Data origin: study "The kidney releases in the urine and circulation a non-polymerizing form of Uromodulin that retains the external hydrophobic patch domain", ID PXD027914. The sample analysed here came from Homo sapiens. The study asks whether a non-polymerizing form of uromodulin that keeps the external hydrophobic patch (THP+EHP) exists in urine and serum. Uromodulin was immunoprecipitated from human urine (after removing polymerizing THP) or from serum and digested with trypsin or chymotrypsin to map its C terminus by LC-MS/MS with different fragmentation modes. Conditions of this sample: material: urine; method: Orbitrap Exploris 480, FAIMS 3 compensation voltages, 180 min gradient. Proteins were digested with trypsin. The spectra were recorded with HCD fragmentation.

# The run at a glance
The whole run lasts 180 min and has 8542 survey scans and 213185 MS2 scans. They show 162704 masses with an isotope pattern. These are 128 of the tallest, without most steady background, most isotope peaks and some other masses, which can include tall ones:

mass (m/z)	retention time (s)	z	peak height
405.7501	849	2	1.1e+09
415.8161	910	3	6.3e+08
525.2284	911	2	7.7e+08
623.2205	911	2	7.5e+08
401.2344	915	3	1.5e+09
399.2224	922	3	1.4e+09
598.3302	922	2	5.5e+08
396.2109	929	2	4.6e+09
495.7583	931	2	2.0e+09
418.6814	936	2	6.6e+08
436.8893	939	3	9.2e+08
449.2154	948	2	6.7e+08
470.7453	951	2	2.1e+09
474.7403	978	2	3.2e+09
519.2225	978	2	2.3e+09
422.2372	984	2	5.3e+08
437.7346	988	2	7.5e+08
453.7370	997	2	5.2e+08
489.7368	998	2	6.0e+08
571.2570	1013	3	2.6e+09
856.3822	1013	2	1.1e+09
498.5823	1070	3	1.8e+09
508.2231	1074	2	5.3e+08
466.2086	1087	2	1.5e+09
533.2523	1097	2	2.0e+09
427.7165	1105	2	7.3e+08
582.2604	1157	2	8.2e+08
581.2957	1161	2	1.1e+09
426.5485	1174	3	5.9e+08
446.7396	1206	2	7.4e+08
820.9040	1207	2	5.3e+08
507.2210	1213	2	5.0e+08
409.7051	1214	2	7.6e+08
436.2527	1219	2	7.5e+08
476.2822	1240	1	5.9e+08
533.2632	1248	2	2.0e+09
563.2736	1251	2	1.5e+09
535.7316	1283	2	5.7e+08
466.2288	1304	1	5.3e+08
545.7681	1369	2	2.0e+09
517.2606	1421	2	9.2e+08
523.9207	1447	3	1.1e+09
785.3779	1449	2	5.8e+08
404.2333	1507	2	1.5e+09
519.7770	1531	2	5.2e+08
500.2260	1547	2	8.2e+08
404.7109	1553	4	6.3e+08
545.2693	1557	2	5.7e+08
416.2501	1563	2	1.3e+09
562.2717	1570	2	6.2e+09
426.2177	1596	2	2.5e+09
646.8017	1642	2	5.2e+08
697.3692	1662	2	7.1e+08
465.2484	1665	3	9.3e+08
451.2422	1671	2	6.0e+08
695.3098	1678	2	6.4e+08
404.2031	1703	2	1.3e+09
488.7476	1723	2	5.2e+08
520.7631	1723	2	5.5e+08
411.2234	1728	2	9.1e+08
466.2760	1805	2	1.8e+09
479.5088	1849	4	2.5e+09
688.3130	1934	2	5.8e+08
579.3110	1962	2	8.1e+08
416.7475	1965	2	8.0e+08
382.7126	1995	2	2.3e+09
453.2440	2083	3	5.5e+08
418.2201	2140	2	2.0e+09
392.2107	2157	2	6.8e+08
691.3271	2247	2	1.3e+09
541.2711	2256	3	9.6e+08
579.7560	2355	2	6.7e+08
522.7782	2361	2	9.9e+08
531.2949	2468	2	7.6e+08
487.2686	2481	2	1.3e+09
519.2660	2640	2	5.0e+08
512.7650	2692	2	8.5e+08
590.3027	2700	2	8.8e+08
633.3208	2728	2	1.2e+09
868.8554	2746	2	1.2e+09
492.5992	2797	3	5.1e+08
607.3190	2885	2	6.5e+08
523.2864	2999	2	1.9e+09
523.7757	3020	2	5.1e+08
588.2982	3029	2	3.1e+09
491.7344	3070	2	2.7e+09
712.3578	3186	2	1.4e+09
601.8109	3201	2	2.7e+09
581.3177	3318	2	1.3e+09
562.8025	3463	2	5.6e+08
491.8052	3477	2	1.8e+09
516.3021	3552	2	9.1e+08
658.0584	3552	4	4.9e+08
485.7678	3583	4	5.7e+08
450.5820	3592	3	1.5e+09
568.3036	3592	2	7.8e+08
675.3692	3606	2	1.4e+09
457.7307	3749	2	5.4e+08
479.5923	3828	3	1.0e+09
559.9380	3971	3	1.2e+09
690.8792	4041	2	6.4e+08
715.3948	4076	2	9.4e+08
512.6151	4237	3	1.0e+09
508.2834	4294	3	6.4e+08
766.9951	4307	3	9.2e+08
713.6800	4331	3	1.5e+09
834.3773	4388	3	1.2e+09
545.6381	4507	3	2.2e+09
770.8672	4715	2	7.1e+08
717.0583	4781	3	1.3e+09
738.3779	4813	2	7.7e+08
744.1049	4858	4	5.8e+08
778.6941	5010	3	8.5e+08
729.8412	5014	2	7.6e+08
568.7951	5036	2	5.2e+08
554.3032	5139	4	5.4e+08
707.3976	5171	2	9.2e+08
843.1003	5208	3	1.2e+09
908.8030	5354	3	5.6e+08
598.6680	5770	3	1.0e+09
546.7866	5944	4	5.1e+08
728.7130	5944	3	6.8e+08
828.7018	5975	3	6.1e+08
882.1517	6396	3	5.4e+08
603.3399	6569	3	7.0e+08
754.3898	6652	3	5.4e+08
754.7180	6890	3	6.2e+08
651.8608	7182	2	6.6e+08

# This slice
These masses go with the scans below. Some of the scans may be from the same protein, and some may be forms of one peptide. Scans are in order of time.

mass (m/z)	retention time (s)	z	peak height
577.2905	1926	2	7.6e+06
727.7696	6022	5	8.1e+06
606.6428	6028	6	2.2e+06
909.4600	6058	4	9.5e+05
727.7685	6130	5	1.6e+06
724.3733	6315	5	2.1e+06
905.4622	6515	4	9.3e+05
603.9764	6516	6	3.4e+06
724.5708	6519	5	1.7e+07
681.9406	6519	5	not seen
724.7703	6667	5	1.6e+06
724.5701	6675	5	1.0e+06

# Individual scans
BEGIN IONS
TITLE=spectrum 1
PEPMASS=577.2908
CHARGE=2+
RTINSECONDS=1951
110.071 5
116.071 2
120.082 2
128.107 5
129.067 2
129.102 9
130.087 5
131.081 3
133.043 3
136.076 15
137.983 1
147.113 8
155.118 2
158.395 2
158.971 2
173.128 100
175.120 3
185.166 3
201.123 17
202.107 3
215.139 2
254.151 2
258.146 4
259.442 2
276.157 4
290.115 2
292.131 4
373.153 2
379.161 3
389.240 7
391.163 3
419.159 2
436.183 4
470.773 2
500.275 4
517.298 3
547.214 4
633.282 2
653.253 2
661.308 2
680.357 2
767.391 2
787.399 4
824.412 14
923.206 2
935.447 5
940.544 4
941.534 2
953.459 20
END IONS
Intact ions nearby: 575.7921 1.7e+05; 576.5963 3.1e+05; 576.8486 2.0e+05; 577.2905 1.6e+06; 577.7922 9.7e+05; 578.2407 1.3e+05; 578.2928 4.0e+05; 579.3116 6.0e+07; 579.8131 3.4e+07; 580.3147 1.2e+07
Peak annotations: 147.11 y1 +K, 276.16 y2 +E, 389.24 y3 +L, 517.30 y4 +Q, 680.36 y5 +Y, 767.39 y6 +S, 824.41 y7 +G, 953.46 y8 +E, 201.12 b2 +SI, 129.10 y1-H2O, 130.09 y1-NH3, 258.15 y2-H2O, 500.28 y4-NH3, 935.45 y8-H2O, 173.13 a2, 292.13 YQ internal, 379.16 SYQ internal, 436.18 GSYQ internal, 136.08 Y immonium
Interpretation: SIEGSYQLEK
Estimated probability: 0.99
Protein: Plasma serine protease inhibitor (SERPINA5, P05154)

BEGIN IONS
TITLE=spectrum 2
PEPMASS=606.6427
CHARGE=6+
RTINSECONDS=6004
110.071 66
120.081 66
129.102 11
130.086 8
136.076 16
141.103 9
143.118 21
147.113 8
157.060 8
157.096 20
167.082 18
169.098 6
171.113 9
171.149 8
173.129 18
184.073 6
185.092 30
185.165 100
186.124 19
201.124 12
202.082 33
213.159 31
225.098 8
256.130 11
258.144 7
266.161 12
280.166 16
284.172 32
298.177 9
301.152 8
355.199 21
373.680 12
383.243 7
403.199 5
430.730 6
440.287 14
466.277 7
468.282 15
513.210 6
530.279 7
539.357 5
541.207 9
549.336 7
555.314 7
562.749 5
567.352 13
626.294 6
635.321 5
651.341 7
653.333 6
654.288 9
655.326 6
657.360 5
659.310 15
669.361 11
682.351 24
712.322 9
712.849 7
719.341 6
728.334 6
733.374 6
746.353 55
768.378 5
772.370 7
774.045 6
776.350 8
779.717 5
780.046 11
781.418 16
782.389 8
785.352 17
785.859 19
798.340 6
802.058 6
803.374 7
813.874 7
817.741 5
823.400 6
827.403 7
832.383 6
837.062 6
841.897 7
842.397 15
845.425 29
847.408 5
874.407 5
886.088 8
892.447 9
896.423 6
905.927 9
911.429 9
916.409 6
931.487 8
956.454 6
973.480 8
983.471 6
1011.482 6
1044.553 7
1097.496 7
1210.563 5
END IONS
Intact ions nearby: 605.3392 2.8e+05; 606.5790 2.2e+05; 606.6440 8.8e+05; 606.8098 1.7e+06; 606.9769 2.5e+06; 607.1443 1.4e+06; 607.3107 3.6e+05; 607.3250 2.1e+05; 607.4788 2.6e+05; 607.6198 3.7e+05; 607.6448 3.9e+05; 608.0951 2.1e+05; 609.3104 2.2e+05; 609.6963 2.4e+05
Peak annotations: 147.11 y1 +K, 284.17 y2 +H, 383.24 y3 +V, 530.28 y4 +M(+15.99), 659.31 y5 +E, 746.35 y6 +S, 373.68 y6²⁺, 845.43 y7 +V, 973.48 y8 +Q, 712.85 y12²⁺, 813.87 y14²⁺ +SN(+0.98), 774.05 y21³⁺, 213.16 b2 +VL, 567.35 b6, 129.10 y1-H2O, 130.09 y1-NH3, 266.16 y2-H2O, 466.28 y4-CH4SO, 682.35 y6-CH4SO, 728.33 y6-H2O, 781.42 y7-CH4SO, 827.40 y7-H2O, 956.45 y8-NH3, 635.32 y11-H2O²⁺, 549.34 b6-H2O, 185.17 a2, 539.36 a6, 258.14 SLG internal, 280.17 LPS-H2O internal, 298.18 LPS internal, 301.15 SNV internal, 355.20 PSLG internal, 468.28 PSLGI internal, 513.21 EM(+15.99)VH internal, 555.31 PSLGIS internal, 110.07 H immonium, 120.08 F immonium
Interpretation: VLPSLGISNVFTSHADLSGISN(+0.98)HSNIQVSEM(+15.99)VHK
Estimated probability: 0.55
Other possibilities: VLPSLGISN(+0.98)VFTSHADLSGISNHSNIQVSEM(+15.99)VHK - 0.20; VLPSLGISNVFTSHADLSGISNHSN(+0.98)IQVSEM(+15.99)VHK - 0.10
Protein: Plasma serine protease inhibitor (SERPINA5, P05154)

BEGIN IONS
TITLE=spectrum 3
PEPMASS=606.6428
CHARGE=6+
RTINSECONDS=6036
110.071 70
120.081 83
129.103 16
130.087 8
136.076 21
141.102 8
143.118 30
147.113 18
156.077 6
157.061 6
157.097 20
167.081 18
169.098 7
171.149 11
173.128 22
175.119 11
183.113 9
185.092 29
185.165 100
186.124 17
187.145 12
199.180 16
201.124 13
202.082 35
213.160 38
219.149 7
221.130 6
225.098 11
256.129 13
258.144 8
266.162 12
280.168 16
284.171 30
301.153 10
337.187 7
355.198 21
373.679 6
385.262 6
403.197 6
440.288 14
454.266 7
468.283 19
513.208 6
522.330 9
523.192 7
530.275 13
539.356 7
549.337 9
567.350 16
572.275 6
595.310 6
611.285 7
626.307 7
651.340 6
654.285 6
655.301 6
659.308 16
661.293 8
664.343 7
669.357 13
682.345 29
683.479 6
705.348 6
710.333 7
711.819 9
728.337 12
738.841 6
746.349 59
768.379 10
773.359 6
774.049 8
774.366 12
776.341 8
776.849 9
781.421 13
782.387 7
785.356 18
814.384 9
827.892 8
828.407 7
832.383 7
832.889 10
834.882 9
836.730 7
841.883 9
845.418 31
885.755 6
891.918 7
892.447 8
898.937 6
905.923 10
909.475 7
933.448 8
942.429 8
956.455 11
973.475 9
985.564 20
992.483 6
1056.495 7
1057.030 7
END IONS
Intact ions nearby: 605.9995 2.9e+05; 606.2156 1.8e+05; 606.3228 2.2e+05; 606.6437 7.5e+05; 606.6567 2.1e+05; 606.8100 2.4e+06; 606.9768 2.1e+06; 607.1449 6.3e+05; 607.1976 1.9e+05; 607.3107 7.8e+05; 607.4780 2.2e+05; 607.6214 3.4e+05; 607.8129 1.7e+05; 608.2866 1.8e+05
Peak annotations: 147.11 y1 +K, 284.17 y2 +H, 530.28 y4 +M(+15.99)V, 746.35 y6 +SE, 373.68 y6²⁺, 845.42 y7 +V, 973.48 y8 +Q, 898.94 y16²⁺, 1056.50 y19²⁺ +DLS, 836.73 y23³⁺, 885.76 y24³⁺ +F, 213.16 b2 +VL, 567.35 b6, 129.10 y1-H2O, 130.09 y1-NH3, 266.16 y2-H2O, 781.42 y7-CH4SO, 909.48 y8-CH4SO, 956.46 y8-NH3, 933.45 y17-H2O²⁺, 549.34 b6-H2O, 185.17 a2, 539.36 a6, 157.10 PS-CO internal, 167.08 PS-H2O internal, 173.13 SL-CO internal, 183.11 SL-H2O internal, 185.09 PS internal, 201.12 SL internal, 202.08 SN internal, 225.10 SH internal, 258.14 SLG internal, 301.15 SNV internal, 355.20 PSLG internal, 468.28 PSLGI internal, 513.21 EM(+15.99)VH internal, 110.07 H immonium, 120.08 F immonium
Interpretation: VLPSLGISNVFTSHADLSGISN(+0.98)HSNIQVSEM(+15.99)VHK
Estimated probability: 0.40
Other possibilities: VLPSLGISNVFTSHADLSGISNHSN(+0.98)IQVSEM(+15.99)VHK - 0.35; VLPSLGISN(+0.98)VFTSHADLSGISNHSNIQVSEM(+15.99)VHK - 0.05
Protein: Plasma serine protease inhibitor (SERPINA5, P05154), if the peptide is right

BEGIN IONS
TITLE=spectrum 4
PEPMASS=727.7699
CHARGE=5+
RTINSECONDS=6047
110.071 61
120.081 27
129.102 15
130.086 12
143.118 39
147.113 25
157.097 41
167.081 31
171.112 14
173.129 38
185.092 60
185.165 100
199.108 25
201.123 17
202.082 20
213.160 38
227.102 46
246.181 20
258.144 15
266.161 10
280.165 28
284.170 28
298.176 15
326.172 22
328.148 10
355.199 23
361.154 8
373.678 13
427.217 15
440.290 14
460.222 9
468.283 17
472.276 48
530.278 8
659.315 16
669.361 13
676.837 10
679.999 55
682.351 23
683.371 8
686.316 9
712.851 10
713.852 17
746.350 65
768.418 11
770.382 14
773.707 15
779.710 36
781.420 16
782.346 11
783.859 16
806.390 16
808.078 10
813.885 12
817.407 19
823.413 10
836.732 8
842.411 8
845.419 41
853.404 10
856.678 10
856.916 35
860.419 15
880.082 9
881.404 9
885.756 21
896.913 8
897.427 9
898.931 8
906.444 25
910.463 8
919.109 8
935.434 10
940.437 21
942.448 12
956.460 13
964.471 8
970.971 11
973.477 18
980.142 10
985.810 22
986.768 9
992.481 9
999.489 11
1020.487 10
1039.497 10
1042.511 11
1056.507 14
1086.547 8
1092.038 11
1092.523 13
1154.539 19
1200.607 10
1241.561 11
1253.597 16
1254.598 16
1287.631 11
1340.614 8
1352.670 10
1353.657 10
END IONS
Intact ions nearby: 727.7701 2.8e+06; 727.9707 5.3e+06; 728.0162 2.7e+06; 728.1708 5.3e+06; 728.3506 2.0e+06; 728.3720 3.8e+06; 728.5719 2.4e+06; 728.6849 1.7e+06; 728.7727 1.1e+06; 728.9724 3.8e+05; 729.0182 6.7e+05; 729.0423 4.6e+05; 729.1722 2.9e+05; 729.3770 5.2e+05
Peak annotations: 147.11 y1 +K, 284.17 y2 +H, 530.28 y4 +M(+15.99)V, 659.32 y5 +E, 746.35 y6 +S, 373.68 y6²⁺, 845.42 y7 +V, 973.48 y8 +Q, 1086.55 y9 +I, 1200.61 y10 +N, 1287.63 y11 +S, 712.85 y12²⁺ +H, 813.89 y14²⁺ +SN(+0.98), 898.93 y16²⁺ +GI, 942.45 y17²⁺ +S, 1056.51 y19²⁺ +DL, 1092.04 y20²⁺ +A, 1254.60 y23²⁺ +TSH, 836.73 y23³⁺, 885.76 y24³⁺ +F, 985.81 y27³⁺ +SNV, 1042.51 y29³⁺ +GI, 213.16 b2 +VL, 129.10 y1-H2O, 130.09 y1-NH3, 266.16 y2-H2O, 682.35 y6-CH4SO, 781.42 y7-CH4SO, 956.46 y8-NH3, 185.17 a2, 258.14 SLG internal, 280.17 LPS-H2O internal, 298.18 LPS internal, 355.20 PSLG internal, 468.28 PSLGI internal, 110.07 H immonium, 120.08 F immonium
Interpretation: VLPSLGISNVFTSHADLSGISN(+0.98)HSNIQVSEM(+15.99)VHK
Estimated probability: 0.95
Protein: Plasma serine protease inhibitor (SERPINA5, P05154)

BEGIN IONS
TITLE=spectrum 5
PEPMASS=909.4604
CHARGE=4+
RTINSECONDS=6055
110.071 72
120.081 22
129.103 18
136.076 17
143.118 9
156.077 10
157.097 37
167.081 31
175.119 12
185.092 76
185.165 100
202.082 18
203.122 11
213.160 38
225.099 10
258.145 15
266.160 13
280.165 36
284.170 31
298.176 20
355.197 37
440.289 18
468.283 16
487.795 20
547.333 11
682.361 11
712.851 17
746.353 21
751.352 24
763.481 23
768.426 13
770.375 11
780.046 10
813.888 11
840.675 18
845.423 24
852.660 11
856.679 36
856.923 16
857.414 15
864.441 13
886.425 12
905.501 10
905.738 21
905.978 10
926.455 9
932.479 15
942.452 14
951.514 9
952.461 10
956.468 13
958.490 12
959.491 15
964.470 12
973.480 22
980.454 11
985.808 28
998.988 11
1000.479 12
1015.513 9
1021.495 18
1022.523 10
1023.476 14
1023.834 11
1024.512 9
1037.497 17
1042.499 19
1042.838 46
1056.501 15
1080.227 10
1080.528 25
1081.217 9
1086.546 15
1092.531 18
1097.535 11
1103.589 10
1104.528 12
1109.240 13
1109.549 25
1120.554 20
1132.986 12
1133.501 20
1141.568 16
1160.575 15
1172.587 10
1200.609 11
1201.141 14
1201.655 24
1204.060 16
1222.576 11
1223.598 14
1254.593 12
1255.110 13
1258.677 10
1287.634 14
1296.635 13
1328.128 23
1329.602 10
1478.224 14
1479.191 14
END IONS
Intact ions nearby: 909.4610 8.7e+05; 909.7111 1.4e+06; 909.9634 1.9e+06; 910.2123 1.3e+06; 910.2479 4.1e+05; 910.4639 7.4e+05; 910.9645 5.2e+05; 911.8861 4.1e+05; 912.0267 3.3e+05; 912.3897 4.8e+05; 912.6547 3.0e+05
The same neutral mass as scan 4, at another charge and at about the same time. The peaks in common include scan 4's y11, y12²⁺, y14²⁺, y17²⁺, y19²⁺, y23²⁺, y27³⁺ and y29³⁺.
Peak annotations: 284.17 y2 +HK, 746.35 y6, 845.42 y7 +V, 973.48 y8 +Q, 1086.55 y9 +I, 1200.61 y10 +N, 1287.63 y11 +S, 712.85 y12²⁺ +H, 770.38 y13²⁺ +N(+0.98), 813.89 y14²⁺ +S, 942.45 y17²⁺ +SGI, 998.99 y18²⁺ +L, 1056.50 y19²⁺ +D, 1160.58 y21²⁺ +HA, 1204.06 y22²⁺ +S, 1254.59 y23²⁺ +T, 1328.13 y24²⁺ +F, 1478.22 y27²⁺ +SNV, 985.81 y27³⁺, 1042.50 y29³⁺ +GI, 1141.57 y32³⁺ +PSL, 213.16 b2 +VL, 129.10 y1-H2O, 266.16 y2-H2O, 956.47 y8-NH3, 1024.51 y19-CH4SO²⁺, 1097.54 b22-NH3²⁺, 185.17 a2, 258.15 SLG internal, 280.17 LPS-H2O internal, 298.18 LPS internal, 355.20 PSLG internal, 468.28 PSLGI internal, 110.07 H immonium, 120.08 F immonium, 1042.84 y29³⁺ isotope
Interpretation: VLPSLGISNVFTSHADLSGISN(+0.98)HSNIQVSEM(+15.99)VHK
Estimated probability: 0.98
Protein: Plasma serine protease inhibitor (SERPINA5, P05154)

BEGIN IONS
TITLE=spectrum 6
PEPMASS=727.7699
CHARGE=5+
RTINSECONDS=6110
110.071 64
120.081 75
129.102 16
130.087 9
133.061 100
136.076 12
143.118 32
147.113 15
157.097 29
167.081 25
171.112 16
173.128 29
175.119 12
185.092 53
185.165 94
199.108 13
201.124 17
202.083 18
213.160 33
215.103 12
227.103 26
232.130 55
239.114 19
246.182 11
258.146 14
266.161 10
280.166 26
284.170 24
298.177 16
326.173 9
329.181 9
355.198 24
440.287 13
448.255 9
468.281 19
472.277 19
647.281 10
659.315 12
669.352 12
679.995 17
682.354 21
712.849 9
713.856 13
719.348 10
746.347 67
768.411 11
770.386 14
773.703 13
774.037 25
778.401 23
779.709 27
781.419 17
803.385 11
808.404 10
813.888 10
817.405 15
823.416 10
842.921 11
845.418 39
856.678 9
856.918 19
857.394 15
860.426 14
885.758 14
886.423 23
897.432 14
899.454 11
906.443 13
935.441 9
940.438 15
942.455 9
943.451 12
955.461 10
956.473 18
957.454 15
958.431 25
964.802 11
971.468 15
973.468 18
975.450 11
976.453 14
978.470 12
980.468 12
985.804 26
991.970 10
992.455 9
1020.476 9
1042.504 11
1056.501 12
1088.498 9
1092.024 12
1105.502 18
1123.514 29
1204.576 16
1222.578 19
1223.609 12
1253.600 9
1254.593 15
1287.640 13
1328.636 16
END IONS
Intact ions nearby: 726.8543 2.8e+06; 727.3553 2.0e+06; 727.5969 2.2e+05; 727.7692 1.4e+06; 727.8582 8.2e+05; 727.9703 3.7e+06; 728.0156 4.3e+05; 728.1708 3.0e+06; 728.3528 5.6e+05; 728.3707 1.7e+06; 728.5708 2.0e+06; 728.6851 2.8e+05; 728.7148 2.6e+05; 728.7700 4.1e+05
The same precursor as scan 4. Shared peaks include that scan's y14²⁺, y17²⁺, y19²⁺, y20²⁺, y23²⁺, y24³⁺, y27³⁺ and y29³⁺.
Peak annotations: 147.11 y1 +K, 284.17 y2 +H, 659.32 y5 +EM(+15.99)V, 746.35 y6 +S, 845.42 y7 +V, 973.47 y8 +Q, 1287.64 y11 +SNI, 712.85 y12²⁺ +H, 813.89 y14²⁺ +SN(+0.98), 942.46 y17²⁺ +SGI, 1056.50 y19²⁺ +DL, 1092.02 y20²⁺ +A, 774.04 y21³⁺ +H, 1254.59 y23²⁺ +TS, 885.76 y24³⁺ +F, 985.80 y27³⁺ +SNV, 1042.50 y29³⁺ +GI, 213.16 b2 +VL, 129.10 y1-H2O, 130.09 y1-NH3, 266.16 y2-H2O, 682.35 y6-CH4SO, 781.42 y7-CH4SO, 955.46 y8-H2O, 185.17 a2, 258.15 SLG internal, 280.17 LPS-H2O internal, 298.18 LPS internal, 355.20 PSLG internal, 468.28 PSLGI internal, 110.07 H immonium, 120.08 F immonium
Interpretation: VLPSLGISNVFTSHADLSGISN(+0.98)HSNIQVSEM(+15.99)VHK
Estimated probability: 0.95
Protein: Plasma serine protease inhibitor (SERPINA5, P05154)

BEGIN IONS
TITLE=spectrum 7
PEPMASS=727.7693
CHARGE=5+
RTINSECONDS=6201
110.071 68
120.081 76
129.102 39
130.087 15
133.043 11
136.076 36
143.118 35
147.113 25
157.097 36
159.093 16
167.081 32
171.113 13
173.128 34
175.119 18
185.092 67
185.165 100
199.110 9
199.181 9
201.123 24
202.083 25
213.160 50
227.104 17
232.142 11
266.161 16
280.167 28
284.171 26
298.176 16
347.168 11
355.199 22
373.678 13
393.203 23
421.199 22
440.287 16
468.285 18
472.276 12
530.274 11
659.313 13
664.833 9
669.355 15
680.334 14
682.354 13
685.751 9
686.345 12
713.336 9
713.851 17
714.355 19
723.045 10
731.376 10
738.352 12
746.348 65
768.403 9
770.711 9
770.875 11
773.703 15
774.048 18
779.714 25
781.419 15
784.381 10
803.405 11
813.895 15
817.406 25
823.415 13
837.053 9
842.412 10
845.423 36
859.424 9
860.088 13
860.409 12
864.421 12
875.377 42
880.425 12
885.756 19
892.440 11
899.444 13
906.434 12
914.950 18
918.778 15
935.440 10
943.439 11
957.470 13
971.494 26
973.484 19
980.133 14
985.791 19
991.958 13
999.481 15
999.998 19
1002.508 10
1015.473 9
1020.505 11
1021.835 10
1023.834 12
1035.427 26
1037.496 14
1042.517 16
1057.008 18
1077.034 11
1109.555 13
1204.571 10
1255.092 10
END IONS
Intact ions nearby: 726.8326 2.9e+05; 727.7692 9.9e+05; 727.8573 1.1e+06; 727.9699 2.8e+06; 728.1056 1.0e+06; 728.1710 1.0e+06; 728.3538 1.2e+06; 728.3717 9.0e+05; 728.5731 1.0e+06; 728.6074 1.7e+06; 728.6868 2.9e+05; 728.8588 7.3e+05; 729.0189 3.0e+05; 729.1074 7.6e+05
Same neutral mass as scan 5, in a different charge state, but 2 min later. A modification may sit on another residue here, which would move the fragments between the two sites. Shared peaks include scan 5's b2, y2, y6, y7, y8, y14²⁺, y27³⁺ and y29³⁺.
Peak annotations: 147.11 y1 +K, 284.17 y2 +H, 530.27 y4 +M(+15.99)V, 659.31 y5 +E, 746.35 y6 +S, 373.68 y6²⁺, 845.42 y7 +V, 973.48 y8 +Q, 713.34 y12²⁺, 813.90 y14²⁺ +SN, 774.05 y21³⁺, 885.76 y24³⁺ +FTS, 918.78 y25³⁺ +V, 985.79 y27³⁺ +SN, 1042.52 y29³⁺ +GI, 213.16 b2 +VL, 129.10 y1-H2O, 130.09 y1-NH3, 266.16 y2-H2O, 682.35 y6-CH4SO, 781.42 y7-CH4SO, 185.17 a2, 280.17 LPS-H2O internal, 298.18 LPS internal, 355.20 PSLG internal, 468.29 PSLGI internal, 110.07 H immonium, 120.08 F immonium
Interpretation: VLPSLGISNVFTSHADLSGISNHSN(+0.98)IQVSEM(+15.99)VHK
Estimated probability: 0.50
Other possibilities: VLPSLGISNVFTSHADLSGISN(+0.98)HSNIQVSEM(+15.99)VHK - 0.20; VLPSLGISN(+0.98)VFTSHADLSGISNHSNIQVSEM(+15.99)VHK - 0.05
Protein: Plasma serine protease inhibitor (SERPINA5, P05154), if the peptide is right

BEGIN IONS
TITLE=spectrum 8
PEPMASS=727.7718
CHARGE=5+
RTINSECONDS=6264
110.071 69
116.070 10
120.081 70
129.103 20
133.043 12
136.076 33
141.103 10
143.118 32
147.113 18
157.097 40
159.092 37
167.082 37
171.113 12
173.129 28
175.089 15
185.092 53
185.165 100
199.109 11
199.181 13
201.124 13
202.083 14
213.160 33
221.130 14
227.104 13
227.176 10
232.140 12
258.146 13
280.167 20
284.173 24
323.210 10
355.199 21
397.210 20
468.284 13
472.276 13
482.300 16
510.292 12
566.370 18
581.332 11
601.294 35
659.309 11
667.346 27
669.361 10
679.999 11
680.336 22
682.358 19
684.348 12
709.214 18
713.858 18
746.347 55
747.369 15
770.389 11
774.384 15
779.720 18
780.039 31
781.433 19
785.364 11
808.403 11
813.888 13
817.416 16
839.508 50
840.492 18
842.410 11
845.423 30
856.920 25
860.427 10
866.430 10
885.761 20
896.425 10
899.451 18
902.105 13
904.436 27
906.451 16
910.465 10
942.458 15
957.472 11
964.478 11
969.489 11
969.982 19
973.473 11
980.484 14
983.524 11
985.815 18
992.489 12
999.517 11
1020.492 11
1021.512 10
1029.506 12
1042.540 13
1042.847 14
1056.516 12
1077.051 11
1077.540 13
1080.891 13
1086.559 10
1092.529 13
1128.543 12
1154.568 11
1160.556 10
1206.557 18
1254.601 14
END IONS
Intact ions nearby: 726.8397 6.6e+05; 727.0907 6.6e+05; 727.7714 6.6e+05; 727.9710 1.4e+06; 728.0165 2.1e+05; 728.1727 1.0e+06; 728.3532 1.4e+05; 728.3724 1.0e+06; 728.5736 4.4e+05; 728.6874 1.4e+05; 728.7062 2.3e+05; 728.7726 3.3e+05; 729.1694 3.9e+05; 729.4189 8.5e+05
Peak annotations: 147.11 y1 +K, 284.17 y2 +H, 659.31 y5 +EM(+15.99)V, 746.35 y6 +S, 845.42 y7 +V, 973.47 y8 +Q, 1086.56 y9 +I, 601.29 y10²⁺ +N(+0.98), 813.89 y14²⁺, 942.46 y17²⁺ +SGI, 1056.52 y19²⁺ +DL, 1160.56 y21²⁺ +HA, 1254.60 y23²⁺ +TS, 885.76 y24³⁺ +F, 985.82 y27³⁺ +SNV, 213.16 b2 +VL, 129.10 y1-H2O, 682.36 y6-CH4SO, 185.17 a2, 258.15 SLG internal, 355.20 PSLG internal, 468.28 PSLGI internal, 110.07 H immonium, 120.08 F immonium
Interpretation: VLPSLGISNVFTSHADLSGISNHSN(+0.98)IQVSEM(+15.99)VHK
Estimated probability: 0.50
Other possibilities: VLPSLGISNVFTSHADLSGISN(+0.98)HSNIQVSEM(+15.99)VHK - 0.40
Protein: Plasma serine protease inhibitor (SERPINA5, P05154)

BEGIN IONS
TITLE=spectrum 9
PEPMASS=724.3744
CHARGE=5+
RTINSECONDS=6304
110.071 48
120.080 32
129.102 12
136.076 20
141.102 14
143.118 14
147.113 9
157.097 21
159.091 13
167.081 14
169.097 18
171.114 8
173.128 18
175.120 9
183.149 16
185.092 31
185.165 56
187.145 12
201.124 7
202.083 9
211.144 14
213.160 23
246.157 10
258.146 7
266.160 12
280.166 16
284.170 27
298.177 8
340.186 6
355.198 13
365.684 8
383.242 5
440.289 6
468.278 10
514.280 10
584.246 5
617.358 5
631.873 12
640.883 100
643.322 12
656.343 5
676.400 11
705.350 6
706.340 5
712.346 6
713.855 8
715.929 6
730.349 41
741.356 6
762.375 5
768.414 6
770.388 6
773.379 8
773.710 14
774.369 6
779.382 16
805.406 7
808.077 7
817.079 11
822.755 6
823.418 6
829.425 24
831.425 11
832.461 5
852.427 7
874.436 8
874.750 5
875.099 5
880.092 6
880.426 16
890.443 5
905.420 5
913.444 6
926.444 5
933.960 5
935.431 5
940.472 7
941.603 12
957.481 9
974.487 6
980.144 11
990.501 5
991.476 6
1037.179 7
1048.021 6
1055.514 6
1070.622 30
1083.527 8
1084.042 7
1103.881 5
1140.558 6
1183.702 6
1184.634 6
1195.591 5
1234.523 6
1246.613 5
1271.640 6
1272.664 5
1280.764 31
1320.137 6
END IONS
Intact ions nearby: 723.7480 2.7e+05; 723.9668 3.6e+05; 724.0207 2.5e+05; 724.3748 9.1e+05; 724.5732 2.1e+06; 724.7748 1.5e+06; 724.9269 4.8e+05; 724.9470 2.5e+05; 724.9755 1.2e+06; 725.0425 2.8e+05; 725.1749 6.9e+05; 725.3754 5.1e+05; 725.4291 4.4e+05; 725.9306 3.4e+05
Against scan 5, this peptide measures about 16.98 Da lighter. Recurring here: scan 5's b2 and y2. Shifted by that mass, divided by the ion's charge: scan 5's y17²⁺ to 933.96, y18²⁺ to 990.50, y19²⁺ to 1048.02, y22²⁺ to 1195.59, y27³⁺ to 980.14.
Peak annotations: 147.11 y1 +K, 284.17 y2 +H, 383.24 y3 +V, 514.28 y4 +M, 643.32 y5 +E, 730.35 y6 +S, 365.68 y6²⁺, 829.43 y7 +V, 957.48 y8 +Q, 1271.64 y11 +SNI, 890.44 y16²⁺, 933.96 y17²⁺ +S, 990.50 y18²⁺ +L, 1048.02 y19²⁺ +D, 1083.53 y20²⁺ +A, 1195.59 y22²⁺ +SH, 880.09 y24³⁺ +FT, 980.14 y27³⁺ +SNV, 213.16 b2 +VL, 129.10 y1-H2O, 266.16 y2-H2O, 712.35 y6-H2O, 185.17 a2, 258.15 SLG internal, 280.17 LPS-H2O internal, 298.18 LPS internal, 355.20 PSLG internal, 468.28 PSLGI internal, 110.07 H immonium, 120.08 F immonium, 880.43 y24³⁺ isotope
Interpretation: VLPSLGISNVFTSHADLSGISNHSNIQVSEMVHK
Estimated probability: 0.99
Protein: Plasma serine protease inhibitor (SERPINA5, P05154)

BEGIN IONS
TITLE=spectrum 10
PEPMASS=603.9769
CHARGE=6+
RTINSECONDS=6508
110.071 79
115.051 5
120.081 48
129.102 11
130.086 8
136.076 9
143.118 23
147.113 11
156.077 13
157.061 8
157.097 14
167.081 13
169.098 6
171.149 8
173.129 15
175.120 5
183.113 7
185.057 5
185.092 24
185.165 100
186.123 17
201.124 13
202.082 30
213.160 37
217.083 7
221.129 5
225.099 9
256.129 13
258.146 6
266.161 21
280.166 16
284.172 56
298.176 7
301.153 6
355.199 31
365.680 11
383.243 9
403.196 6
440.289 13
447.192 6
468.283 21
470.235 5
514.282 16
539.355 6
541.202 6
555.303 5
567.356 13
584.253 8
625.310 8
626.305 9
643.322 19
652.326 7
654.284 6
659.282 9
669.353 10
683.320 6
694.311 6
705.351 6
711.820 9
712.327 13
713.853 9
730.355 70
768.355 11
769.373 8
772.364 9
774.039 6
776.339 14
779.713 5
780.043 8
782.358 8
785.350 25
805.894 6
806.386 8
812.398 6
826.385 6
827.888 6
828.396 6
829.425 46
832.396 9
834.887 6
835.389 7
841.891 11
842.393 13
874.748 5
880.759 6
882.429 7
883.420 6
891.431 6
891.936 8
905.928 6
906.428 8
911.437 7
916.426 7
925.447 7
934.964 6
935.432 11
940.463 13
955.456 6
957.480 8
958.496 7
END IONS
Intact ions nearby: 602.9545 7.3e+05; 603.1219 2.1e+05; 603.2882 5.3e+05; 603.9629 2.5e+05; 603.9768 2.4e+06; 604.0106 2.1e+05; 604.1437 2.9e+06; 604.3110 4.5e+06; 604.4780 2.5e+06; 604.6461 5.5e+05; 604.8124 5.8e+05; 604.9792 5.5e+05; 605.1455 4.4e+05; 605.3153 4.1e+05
Peak annotations: 147.11 y1 +K, 284.17 y2 +H, 383.24 y3 +V, 514.28 y4 +M, 643.32 y5 +E, 730.36 y6 +S, 365.68 y6²⁺, 829.43 y7 +V, 957.48 y8 +Q, 705.35 y12²⁺, 805.89 y14²⁺ +SN, 213.16 b2 +VL, 567.36 b6, 129.10 y1-H2O, 130.09 y1-NH3, 266.16 y2-H2O, 625.31 y5-H2O, 626.31 y5-NH3, 812.40 y7-NH3, 940.46 y8-NH3, 470.24 y8-H2O²⁺, 882.43 y16-NH3²⁺, 925.45 y17-H2O²⁺, 185.17 a2, 539.36 a6, 157.10 PS-CO internal, 167.08 PS-H2O internal, 173.13 SL-CO internal, 183.11 SL-H2O internal, 185.09 PS internal, 201.12 SL internal, 202.08 SN internal, 217.08 SE internal, 225.10 SH internal, 258.15 SLG internal, 280.17 LPS-H2O internal, 298.18 LPS internal, 301.15 SNV internal, 355.20 PSLG internal, 447.19 VSEM internal, 468.28 PSLGI internal, 110.07 H immonium, 120.08 F immonium
Interpretation: VLPSLGISNVFTSHADLSGISNHSN(+0.98)IQVSEMVHK
Estimated probability: 0.50
Other possibilities: VLPSLGISNVFTSHADLSGISN(+0.98)HSNIQVSEMVHK - 0.20; VLPSLGISN(+0.98)VFTSHADLSGISNHSNIQVSEMVHK - 0.10
Protein: Plasma serine protease inhibitor (SERPINA5, P05154), if the peptide is right

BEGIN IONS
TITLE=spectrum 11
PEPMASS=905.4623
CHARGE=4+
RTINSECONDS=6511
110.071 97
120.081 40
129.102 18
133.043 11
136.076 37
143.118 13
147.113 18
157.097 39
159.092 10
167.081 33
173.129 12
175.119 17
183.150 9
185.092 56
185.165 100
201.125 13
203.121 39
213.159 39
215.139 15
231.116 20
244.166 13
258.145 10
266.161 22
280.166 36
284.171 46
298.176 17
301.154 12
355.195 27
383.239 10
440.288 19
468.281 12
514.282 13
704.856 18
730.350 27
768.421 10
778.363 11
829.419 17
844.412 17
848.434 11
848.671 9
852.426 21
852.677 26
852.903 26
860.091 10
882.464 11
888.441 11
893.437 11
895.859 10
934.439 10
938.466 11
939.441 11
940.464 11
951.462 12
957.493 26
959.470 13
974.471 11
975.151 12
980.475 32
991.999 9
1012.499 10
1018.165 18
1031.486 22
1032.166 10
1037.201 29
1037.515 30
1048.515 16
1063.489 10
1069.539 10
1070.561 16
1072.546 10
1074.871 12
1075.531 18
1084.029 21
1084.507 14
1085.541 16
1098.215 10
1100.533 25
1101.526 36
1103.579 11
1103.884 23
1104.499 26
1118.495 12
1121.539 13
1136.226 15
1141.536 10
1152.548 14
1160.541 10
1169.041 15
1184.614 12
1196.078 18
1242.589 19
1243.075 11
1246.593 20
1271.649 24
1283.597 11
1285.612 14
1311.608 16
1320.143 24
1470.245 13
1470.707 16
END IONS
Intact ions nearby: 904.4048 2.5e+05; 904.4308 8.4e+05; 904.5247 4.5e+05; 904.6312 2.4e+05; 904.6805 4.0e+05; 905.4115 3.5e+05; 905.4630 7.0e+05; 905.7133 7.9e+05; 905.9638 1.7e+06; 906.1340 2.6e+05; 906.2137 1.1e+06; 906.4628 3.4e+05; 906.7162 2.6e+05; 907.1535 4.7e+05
Compared with scan 9, this peptide measures about 0.98 Da heavier. Shared peaks include scan 9's y1, y2, y3, y4, y6, y7, y8 and y11. Moved by the same mass, divided by the ion's charge: scan 9's y17²⁺ to 934.44, y19²⁺ to 1048.52, y20²⁺ to 1084.03, y22²⁺ to 1196.08, y27³⁺ to 980.48.
Peak annotations: 147.11 y1 +K, 284.17 y2 +H, 383.24 y3 +V, 514.28 y4 +M, 730.35 y6 +SE, 829.42 y7 +V, 957.49 y8 +Q, 1070.56 y9 +I, 1184.61 y10 +N, 1271.65 y11 +S, 704.86 y12²⁺ +H, 934.44 y17²⁺, 1048.52 y19²⁺ +DL, 1084.03 y20²⁺ +A, 1152.55 y21²⁺ +H, 1196.08 y22²⁺ +S, 1246.59 y23²⁺ +T, 1320.14 y24²⁺ +F, 951.46 y26³⁺ +NV, 980.48 y27³⁺ +S, 1018.17 y28³⁺ +I, 1074.87 y30³⁺ +LG, 1103.88 y31³⁺ +S, 1136.23 y32³⁺ +P, 852.43 y32⁴⁺, 213.16 b2 +VL, 129.10 y1-H2O, 266.16 y2-H2O, 940.46 y8-NH3, 1075.53 y20-NH3²⁺, 1311.61 y24-NH3²⁺, 185.17 a2, 258.15 SLG internal, 280.17 LPS-H2O internal, 298.18 LPS internal, 301.15 SNV internal, 355.20 PSLG internal, 468.28 PSLGI internal, 110.07 H immonium, 120.08 F immonium, 852.68 y32⁴⁺ isotope
Interpretation: VLPSLGISNVFTSHADLSGISN(+0.98)HSNIQVSEMVHK
Estimated probability: 0.90
Protein: Plasma serine protease inhibitor (SERPINA5, P05154)

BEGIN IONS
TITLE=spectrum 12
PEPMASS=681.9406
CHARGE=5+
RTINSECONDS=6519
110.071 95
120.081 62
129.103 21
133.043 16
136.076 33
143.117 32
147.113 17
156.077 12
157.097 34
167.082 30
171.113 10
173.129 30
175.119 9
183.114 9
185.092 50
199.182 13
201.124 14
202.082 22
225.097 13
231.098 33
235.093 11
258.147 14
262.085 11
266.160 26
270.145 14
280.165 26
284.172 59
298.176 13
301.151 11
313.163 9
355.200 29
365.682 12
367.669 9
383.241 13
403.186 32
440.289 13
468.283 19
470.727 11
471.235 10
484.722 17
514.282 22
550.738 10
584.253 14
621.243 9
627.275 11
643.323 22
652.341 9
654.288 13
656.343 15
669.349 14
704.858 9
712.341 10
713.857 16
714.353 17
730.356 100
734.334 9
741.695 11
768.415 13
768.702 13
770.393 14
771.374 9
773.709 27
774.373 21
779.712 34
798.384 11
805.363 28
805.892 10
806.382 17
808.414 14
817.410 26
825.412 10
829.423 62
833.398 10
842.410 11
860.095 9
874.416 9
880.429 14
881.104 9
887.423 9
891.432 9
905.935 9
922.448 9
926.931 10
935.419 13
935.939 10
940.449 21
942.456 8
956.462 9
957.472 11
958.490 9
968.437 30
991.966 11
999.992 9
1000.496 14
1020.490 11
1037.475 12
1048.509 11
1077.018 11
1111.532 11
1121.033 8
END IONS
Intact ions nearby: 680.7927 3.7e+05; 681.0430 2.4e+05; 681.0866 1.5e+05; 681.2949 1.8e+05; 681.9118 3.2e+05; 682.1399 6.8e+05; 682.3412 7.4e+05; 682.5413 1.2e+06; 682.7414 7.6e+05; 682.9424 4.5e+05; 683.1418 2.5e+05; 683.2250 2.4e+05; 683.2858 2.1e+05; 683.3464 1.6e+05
Against scan 9, this peptide measures about 212.17 Da lighter. Recurring here: scan 9's y2, y3, y4, y5, y6, y6²⁺, y7 and y8.
Peak annotations: 147.11 y1 +K, 284.17 y2 +H, 383.24 y3 +V, 514.28 y4 +M, 643.32 y5 +E, 730.36 y6 +S, 365.68 y6²⁺, 829.42 y7 +V, 957.47 y8 +Q, 704.86 y12²⁺, 185.09 b2 +PS, 298.18 b3 +L, 355.20 b4 +G, 468.28 b5 +I, 669.35 b7 +SN, 768.42 b8 +V, 656.34 b13²⁺, 713.86 b14²⁺ +D, 770.39 b15²⁺ +L, 842.41 b17²⁺ +SG, 1111.53 b22²⁺, 129.10 y1-H2O, 266.16 y2-H2O, 313.16 y5-H2O²⁺, 712.34 y6-H2O, 940.45 y8-NH3, 470.73 y8-NH3²⁺, 167.08 b2-H2O, 280.17 b3-H2O, 652.34 b7-NH3, 157.10 a2, 440.29 a5, 143.12 LG-CO internal, 171.11 LG internal, 173.13 SL-CO internal, 183.11 SL-H2O internal, 201.12 SL internal, 202.08 SN internal, 225.10 SH internal, 258.15 SLG internal, 301.15 SNV internal, 110.07 H immonium, 120.08 F immonium, 714.35 b14²⁺ isotope
Interpretation: PSLGISNVFTSHADLSGISNHSNIQVSEMVHK
Estimated probability: 0.99
Protein: Plasma serine protease inhibitor (SERPINA5, P05154)

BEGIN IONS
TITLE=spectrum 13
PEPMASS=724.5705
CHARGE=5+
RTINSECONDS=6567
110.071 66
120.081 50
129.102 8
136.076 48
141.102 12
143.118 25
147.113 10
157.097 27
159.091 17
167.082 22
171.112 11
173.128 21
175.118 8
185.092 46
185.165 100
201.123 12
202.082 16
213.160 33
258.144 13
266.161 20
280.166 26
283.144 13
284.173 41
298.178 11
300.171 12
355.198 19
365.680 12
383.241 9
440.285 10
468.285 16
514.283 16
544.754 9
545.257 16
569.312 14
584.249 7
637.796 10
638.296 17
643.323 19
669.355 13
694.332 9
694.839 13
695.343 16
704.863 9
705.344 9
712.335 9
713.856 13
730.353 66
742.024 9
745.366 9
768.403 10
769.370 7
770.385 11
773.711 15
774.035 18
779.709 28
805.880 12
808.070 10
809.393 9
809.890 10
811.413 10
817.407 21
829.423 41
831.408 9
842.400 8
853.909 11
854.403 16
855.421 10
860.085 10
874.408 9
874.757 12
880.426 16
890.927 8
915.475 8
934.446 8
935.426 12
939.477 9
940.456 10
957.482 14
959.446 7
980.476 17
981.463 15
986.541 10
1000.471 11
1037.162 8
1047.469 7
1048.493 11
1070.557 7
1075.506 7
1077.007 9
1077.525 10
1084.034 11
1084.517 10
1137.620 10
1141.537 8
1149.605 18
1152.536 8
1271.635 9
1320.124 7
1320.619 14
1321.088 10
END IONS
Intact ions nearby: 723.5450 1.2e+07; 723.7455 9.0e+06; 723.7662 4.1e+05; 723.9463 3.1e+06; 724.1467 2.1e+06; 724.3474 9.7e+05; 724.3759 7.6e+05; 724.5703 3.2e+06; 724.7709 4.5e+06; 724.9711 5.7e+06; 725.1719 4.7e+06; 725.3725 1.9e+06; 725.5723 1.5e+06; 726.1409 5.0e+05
The same neutral mass as scan 11, at another charge. Recurring here: scan 11's y11, y12²⁺, y17²⁺, y19²⁺, y20²⁺, y21²⁺, y24²⁺ and y27³⁺.
Peak annotations: 147.11 y1 +K, 284.17 y2 +H, 383.24 y3 +V, 514.28 y4 +M, 643.32 y5 +E, 730.35 y6 +S, 365.68 y6²⁺, 829.42 y7 +V, 957.48 y8 +Q, 1070.56 y9 +I, 1271.64 y11 +SN, 704.86 y12²⁺ +H, 805.88 y14²⁺ +SN(+0.98), 890.93 y16²⁺ +GI, 934.45 y17²⁺ +S, 1048.49 y19²⁺ +DL, 1084.03 y20²⁺ +A, 1152.54 y21²⁺ +H, 831.41 y23³⁺ +TS, 1320.12 y24²⁺ +F, 880.43 y24³⁺, 980.48 y27³⁺ +SNV, 1037.16 y29³⁺ +GI, 213.16 b2 +VL, 129.10 y1-H2O, 266.16 y2-H2O, 712.34 y6-H2O, 811.41 y7-H2O, 939.48 y8-H2O, 940.46 y8-NH3, 853.91 y15-NH3²⁺, 1075.51 y20-NH3²⁺, 185.17 a2, 143.12 LG-CO internal, 157.10 PS-CO internal, 167.08 PS-H2O internal, 171.11 LG internal, 173.13 SL-CO internal, 185.09 PS internal, 201.12 SL internal, 202.08 SN internal, 258.14 SLG internal, 280.17 LPS-H2O internal, 298.18 LPS internal, 355.20 PSLG internal, 110.07 H immonium, 120.08 F immonium, 854.40 y15-NH3²⁺ isotope, 1320.62 y24²⁺ isotope
Interpretation: VLPSLGISNVFTSHADLSGISN(+0.98)HSNIQVSEMVHK
Estimated probability: 0.70
Other possibilities: VLPSLGISNVFTSHADLSGISNHSN(+0.98)IQVSEMVHK - 0.20
Protein: Plasma serine protease inhibitor (SERPINA5, P05154)

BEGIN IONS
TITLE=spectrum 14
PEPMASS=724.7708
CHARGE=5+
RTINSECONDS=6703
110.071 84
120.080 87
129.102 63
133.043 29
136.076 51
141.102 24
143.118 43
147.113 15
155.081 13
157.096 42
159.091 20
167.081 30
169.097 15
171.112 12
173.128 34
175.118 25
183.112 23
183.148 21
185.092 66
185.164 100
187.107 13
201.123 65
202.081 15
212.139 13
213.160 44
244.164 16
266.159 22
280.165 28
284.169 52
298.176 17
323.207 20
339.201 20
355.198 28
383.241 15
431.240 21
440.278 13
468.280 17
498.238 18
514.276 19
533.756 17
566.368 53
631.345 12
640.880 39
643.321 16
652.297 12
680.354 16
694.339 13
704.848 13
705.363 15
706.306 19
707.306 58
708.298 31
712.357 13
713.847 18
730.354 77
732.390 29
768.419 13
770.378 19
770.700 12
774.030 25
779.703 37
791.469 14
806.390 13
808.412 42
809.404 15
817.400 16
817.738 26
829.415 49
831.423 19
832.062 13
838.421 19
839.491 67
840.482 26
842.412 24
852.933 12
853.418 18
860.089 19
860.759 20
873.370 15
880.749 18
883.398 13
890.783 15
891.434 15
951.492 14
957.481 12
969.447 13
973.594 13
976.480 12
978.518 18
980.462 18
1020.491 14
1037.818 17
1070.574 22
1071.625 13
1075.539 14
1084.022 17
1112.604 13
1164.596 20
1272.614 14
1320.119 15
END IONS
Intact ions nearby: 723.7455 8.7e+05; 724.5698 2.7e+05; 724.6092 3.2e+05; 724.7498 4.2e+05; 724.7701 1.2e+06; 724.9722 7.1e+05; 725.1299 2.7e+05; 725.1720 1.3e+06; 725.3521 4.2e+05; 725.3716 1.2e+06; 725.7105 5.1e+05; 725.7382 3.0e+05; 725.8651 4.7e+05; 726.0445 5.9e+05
Peak annotations: 147.11 y1 +K, 284.17 y2 +H, 383.24 y3 +V, 514.28 y4 +M, 643.32 y5 +E, 730.35 y6 +S, 829.42 y7 +V, 957.48 y8 +Q, 1070.57 y9 +I, 1272.61 y11 +SN(+0.98), 1084.02 y20²⁺, 1320.12 y24²⁺, 980.46 y27³⁺ +SNV, 213.16 b2 +VL, 129.10 y1-H2O, 266.16 y2-H2O, 712.36 y6-H2O, 853.42 y15-H2O²⁺, 185.16 a2, 280.17 LPS-H2O internal, 298.18 LPS internal, 355.20 PSLG internal, 468.28 PSLGI internal, 110.07 H immonium, 120.08 F immonium
Interpretation: VLPSLGISNVFTSHADLSGISNHSN(+0.98)IQVSEMVHK as its M+1 isotope
Estimated probability: 0.85
Protein: Plasma serine protease inhibitor (SERPINA5, P05154)

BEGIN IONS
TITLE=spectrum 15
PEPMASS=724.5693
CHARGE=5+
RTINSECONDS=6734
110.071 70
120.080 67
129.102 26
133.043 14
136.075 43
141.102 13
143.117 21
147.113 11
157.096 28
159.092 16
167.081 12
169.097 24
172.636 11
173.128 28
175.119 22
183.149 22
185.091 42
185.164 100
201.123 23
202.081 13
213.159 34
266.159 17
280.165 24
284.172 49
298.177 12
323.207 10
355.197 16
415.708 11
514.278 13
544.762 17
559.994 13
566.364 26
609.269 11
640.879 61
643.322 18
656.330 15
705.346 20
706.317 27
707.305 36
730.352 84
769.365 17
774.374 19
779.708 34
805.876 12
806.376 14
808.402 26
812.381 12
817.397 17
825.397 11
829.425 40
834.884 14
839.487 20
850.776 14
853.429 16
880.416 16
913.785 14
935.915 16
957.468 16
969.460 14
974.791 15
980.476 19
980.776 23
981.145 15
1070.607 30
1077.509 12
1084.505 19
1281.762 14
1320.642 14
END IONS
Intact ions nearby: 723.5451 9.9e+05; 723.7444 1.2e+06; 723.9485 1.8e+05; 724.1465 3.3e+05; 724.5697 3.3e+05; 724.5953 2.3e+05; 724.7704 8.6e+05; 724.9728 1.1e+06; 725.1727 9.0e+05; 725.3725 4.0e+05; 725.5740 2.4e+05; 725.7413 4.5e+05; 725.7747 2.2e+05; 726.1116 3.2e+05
Same neutral mass as scan 11, at another charge, but 4 min later. A modification may sit on another residue here, which would move the fragments between the two sites. Shared peaks include scan 11's b2, y1, y2, y4, y6, y7 and y27³⁺.
Peak annotations: 147.11 y1 +K, 284.17 y2 +H, 514.28 y4 +MV, 643.32 y5 +E, 730.35 y6 +S, 829.43 y7 +V, 957.47 y8 +Q, 705.35 y12²⁺, 805.88 y14²⁺ +SN, 880.42 y24³⁺, 980.48 y27³⁺ +SNV, 213.16 b2 +VL, 129.10 y1-H2O, 266.16 y2-H2O, 853.43 y15-H2O²⁺, 185.16 a2, 280.17 LPS-H2O internal, 298.18 LPS internal, 355.20 PSLG internal, 110.07 H immonium, 120.08 F immonium, 806.38 y14²⁺ isotope
Interpretation: VLPSLGISNVFTSHADLSGISNHSN(+0.98)IQVSEMVHK
Estimated probability: 0.60
Other possibilities: VLPSLGISNVFTSHADLSGISN(+0.98)HSNIQVSEMVHK - 0.15
Protein: Plasma serine protease inhibitor (SERPINA5, P05154), if the peptide is right

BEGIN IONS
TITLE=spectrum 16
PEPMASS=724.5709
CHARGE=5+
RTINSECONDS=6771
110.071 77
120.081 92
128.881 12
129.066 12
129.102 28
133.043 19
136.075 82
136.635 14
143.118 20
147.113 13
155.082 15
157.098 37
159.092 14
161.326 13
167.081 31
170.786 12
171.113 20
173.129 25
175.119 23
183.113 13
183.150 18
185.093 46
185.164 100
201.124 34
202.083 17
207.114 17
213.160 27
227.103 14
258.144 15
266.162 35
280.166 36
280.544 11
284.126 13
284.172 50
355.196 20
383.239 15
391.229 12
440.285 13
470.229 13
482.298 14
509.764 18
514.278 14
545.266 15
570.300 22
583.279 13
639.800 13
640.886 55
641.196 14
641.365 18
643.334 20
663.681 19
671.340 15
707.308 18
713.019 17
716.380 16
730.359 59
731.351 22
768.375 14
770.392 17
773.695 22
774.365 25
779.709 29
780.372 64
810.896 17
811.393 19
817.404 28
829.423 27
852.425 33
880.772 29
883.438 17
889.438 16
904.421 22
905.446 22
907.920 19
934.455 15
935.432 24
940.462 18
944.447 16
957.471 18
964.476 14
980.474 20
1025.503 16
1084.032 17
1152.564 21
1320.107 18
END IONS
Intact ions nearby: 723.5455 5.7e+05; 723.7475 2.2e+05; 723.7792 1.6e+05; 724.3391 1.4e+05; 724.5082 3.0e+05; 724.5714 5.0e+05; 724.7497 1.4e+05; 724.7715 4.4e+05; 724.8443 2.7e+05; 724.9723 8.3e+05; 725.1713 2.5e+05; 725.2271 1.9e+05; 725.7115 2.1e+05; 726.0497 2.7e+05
Peak annotations: 147.11 y1 +K, 284.17 y2 +H, 383.24 y3 +V, 514.28 y4 +M, 643.33 y5 +E, 730.36 y6 +S, 829.42 y7 +V, 957.47 y8 +Q, 470.23 y12³⁺, 934.46 y17²⁺, 1084.03 y20²⁺ +ADL, 1152.56 y21²⁺ +H, 1320.11 y24²⁺ +FTS, 980.47 y27³⁺ +SNV, 213.16 b2 +VL, 129.10 y1-H2O, 266.16 y2-H2O, 940.46 y8-NH3, 185.16 a2, 258.14 SLG internal, 355.20 PSLG internal, 110.07 H immonium, 120.08 F immonium
Interpretation: VLPSLGISNVFTSHADLSGISN(+0.98)HSNIQVSEMVHK
Estimated probability: 0.45
Other possibilities: VLPSLGISNVFTSHADLSGISNHSN(+0.98)IQVSEMVHK - 0.35
Protein: Plasma serine protease inhibitor (SERPINA5, P05154), if the peptide is right

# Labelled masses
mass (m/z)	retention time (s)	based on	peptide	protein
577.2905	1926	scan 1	SIEGSYQLEK	SERPINA5
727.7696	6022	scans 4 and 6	VLPSLGISNVFTSHADLSGISN(+0.98)HSNIQVSEM(+15.99)VHK	SERPINA5
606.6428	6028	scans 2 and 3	VLPSLGISNVFTSHADLSGISN(+0.98)HSNIQVSEM(+15.99)VHK (uncertain)	SERPINA5
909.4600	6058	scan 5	VLPSLGISNVFTSHADLSGISN(+0.98)HSNIQVSEM(+15.99)VHK	SERPINA5
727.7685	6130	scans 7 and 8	VLPSLGISNVFTSHADLSGISNHSN(+0.98)IQVSEM(+15.99)VHK (uncertain)	SERPINA5, if the peptide is right
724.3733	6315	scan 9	VLPSLGISNVFTSHADLSGISNHSNIQVSEMVHK	SERPINA5
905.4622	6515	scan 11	VLPSLGISNVFTSHADLSGISN(+0.98)HSNIQVSEMVHK	SERPINA5
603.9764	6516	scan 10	VLPSLGISNVFTSHADLSGISNHSN(+0.98)IQVSEMVHK (only a guess)	SERPINA5, if the peptide is right
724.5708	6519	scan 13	VLPSLGISNVFTSHADLSGISN(+0.98)HSNIQVSEMVHK (site uncertain)	SERPINA5
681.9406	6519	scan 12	PSLGISNVFTSHADLSGISNHSNIQVSEMVHK	SERPINA5
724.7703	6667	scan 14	VLPSLGISNVFTSHADLSGISNHSN(+0.98)IQVSEMVHK as its M+1 isotope	SERPINA5
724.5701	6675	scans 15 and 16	VLPSLGISNVFTSHADLSGISNHSN(+0.98)IQVSEMVHK (uncertain)	SERPINA5, if the peptide is right

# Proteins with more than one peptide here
- Scans 1, 2, 4, 5, 6, 8, 9, 11, 12, 13 and 14: 3 peptides of Plasma serine protease inhibitor (SERPINA5, P05154). These scans cover residues 307-350 of its 406 residues. Scans 3, 7, 10, 15 and 16 may belong here too.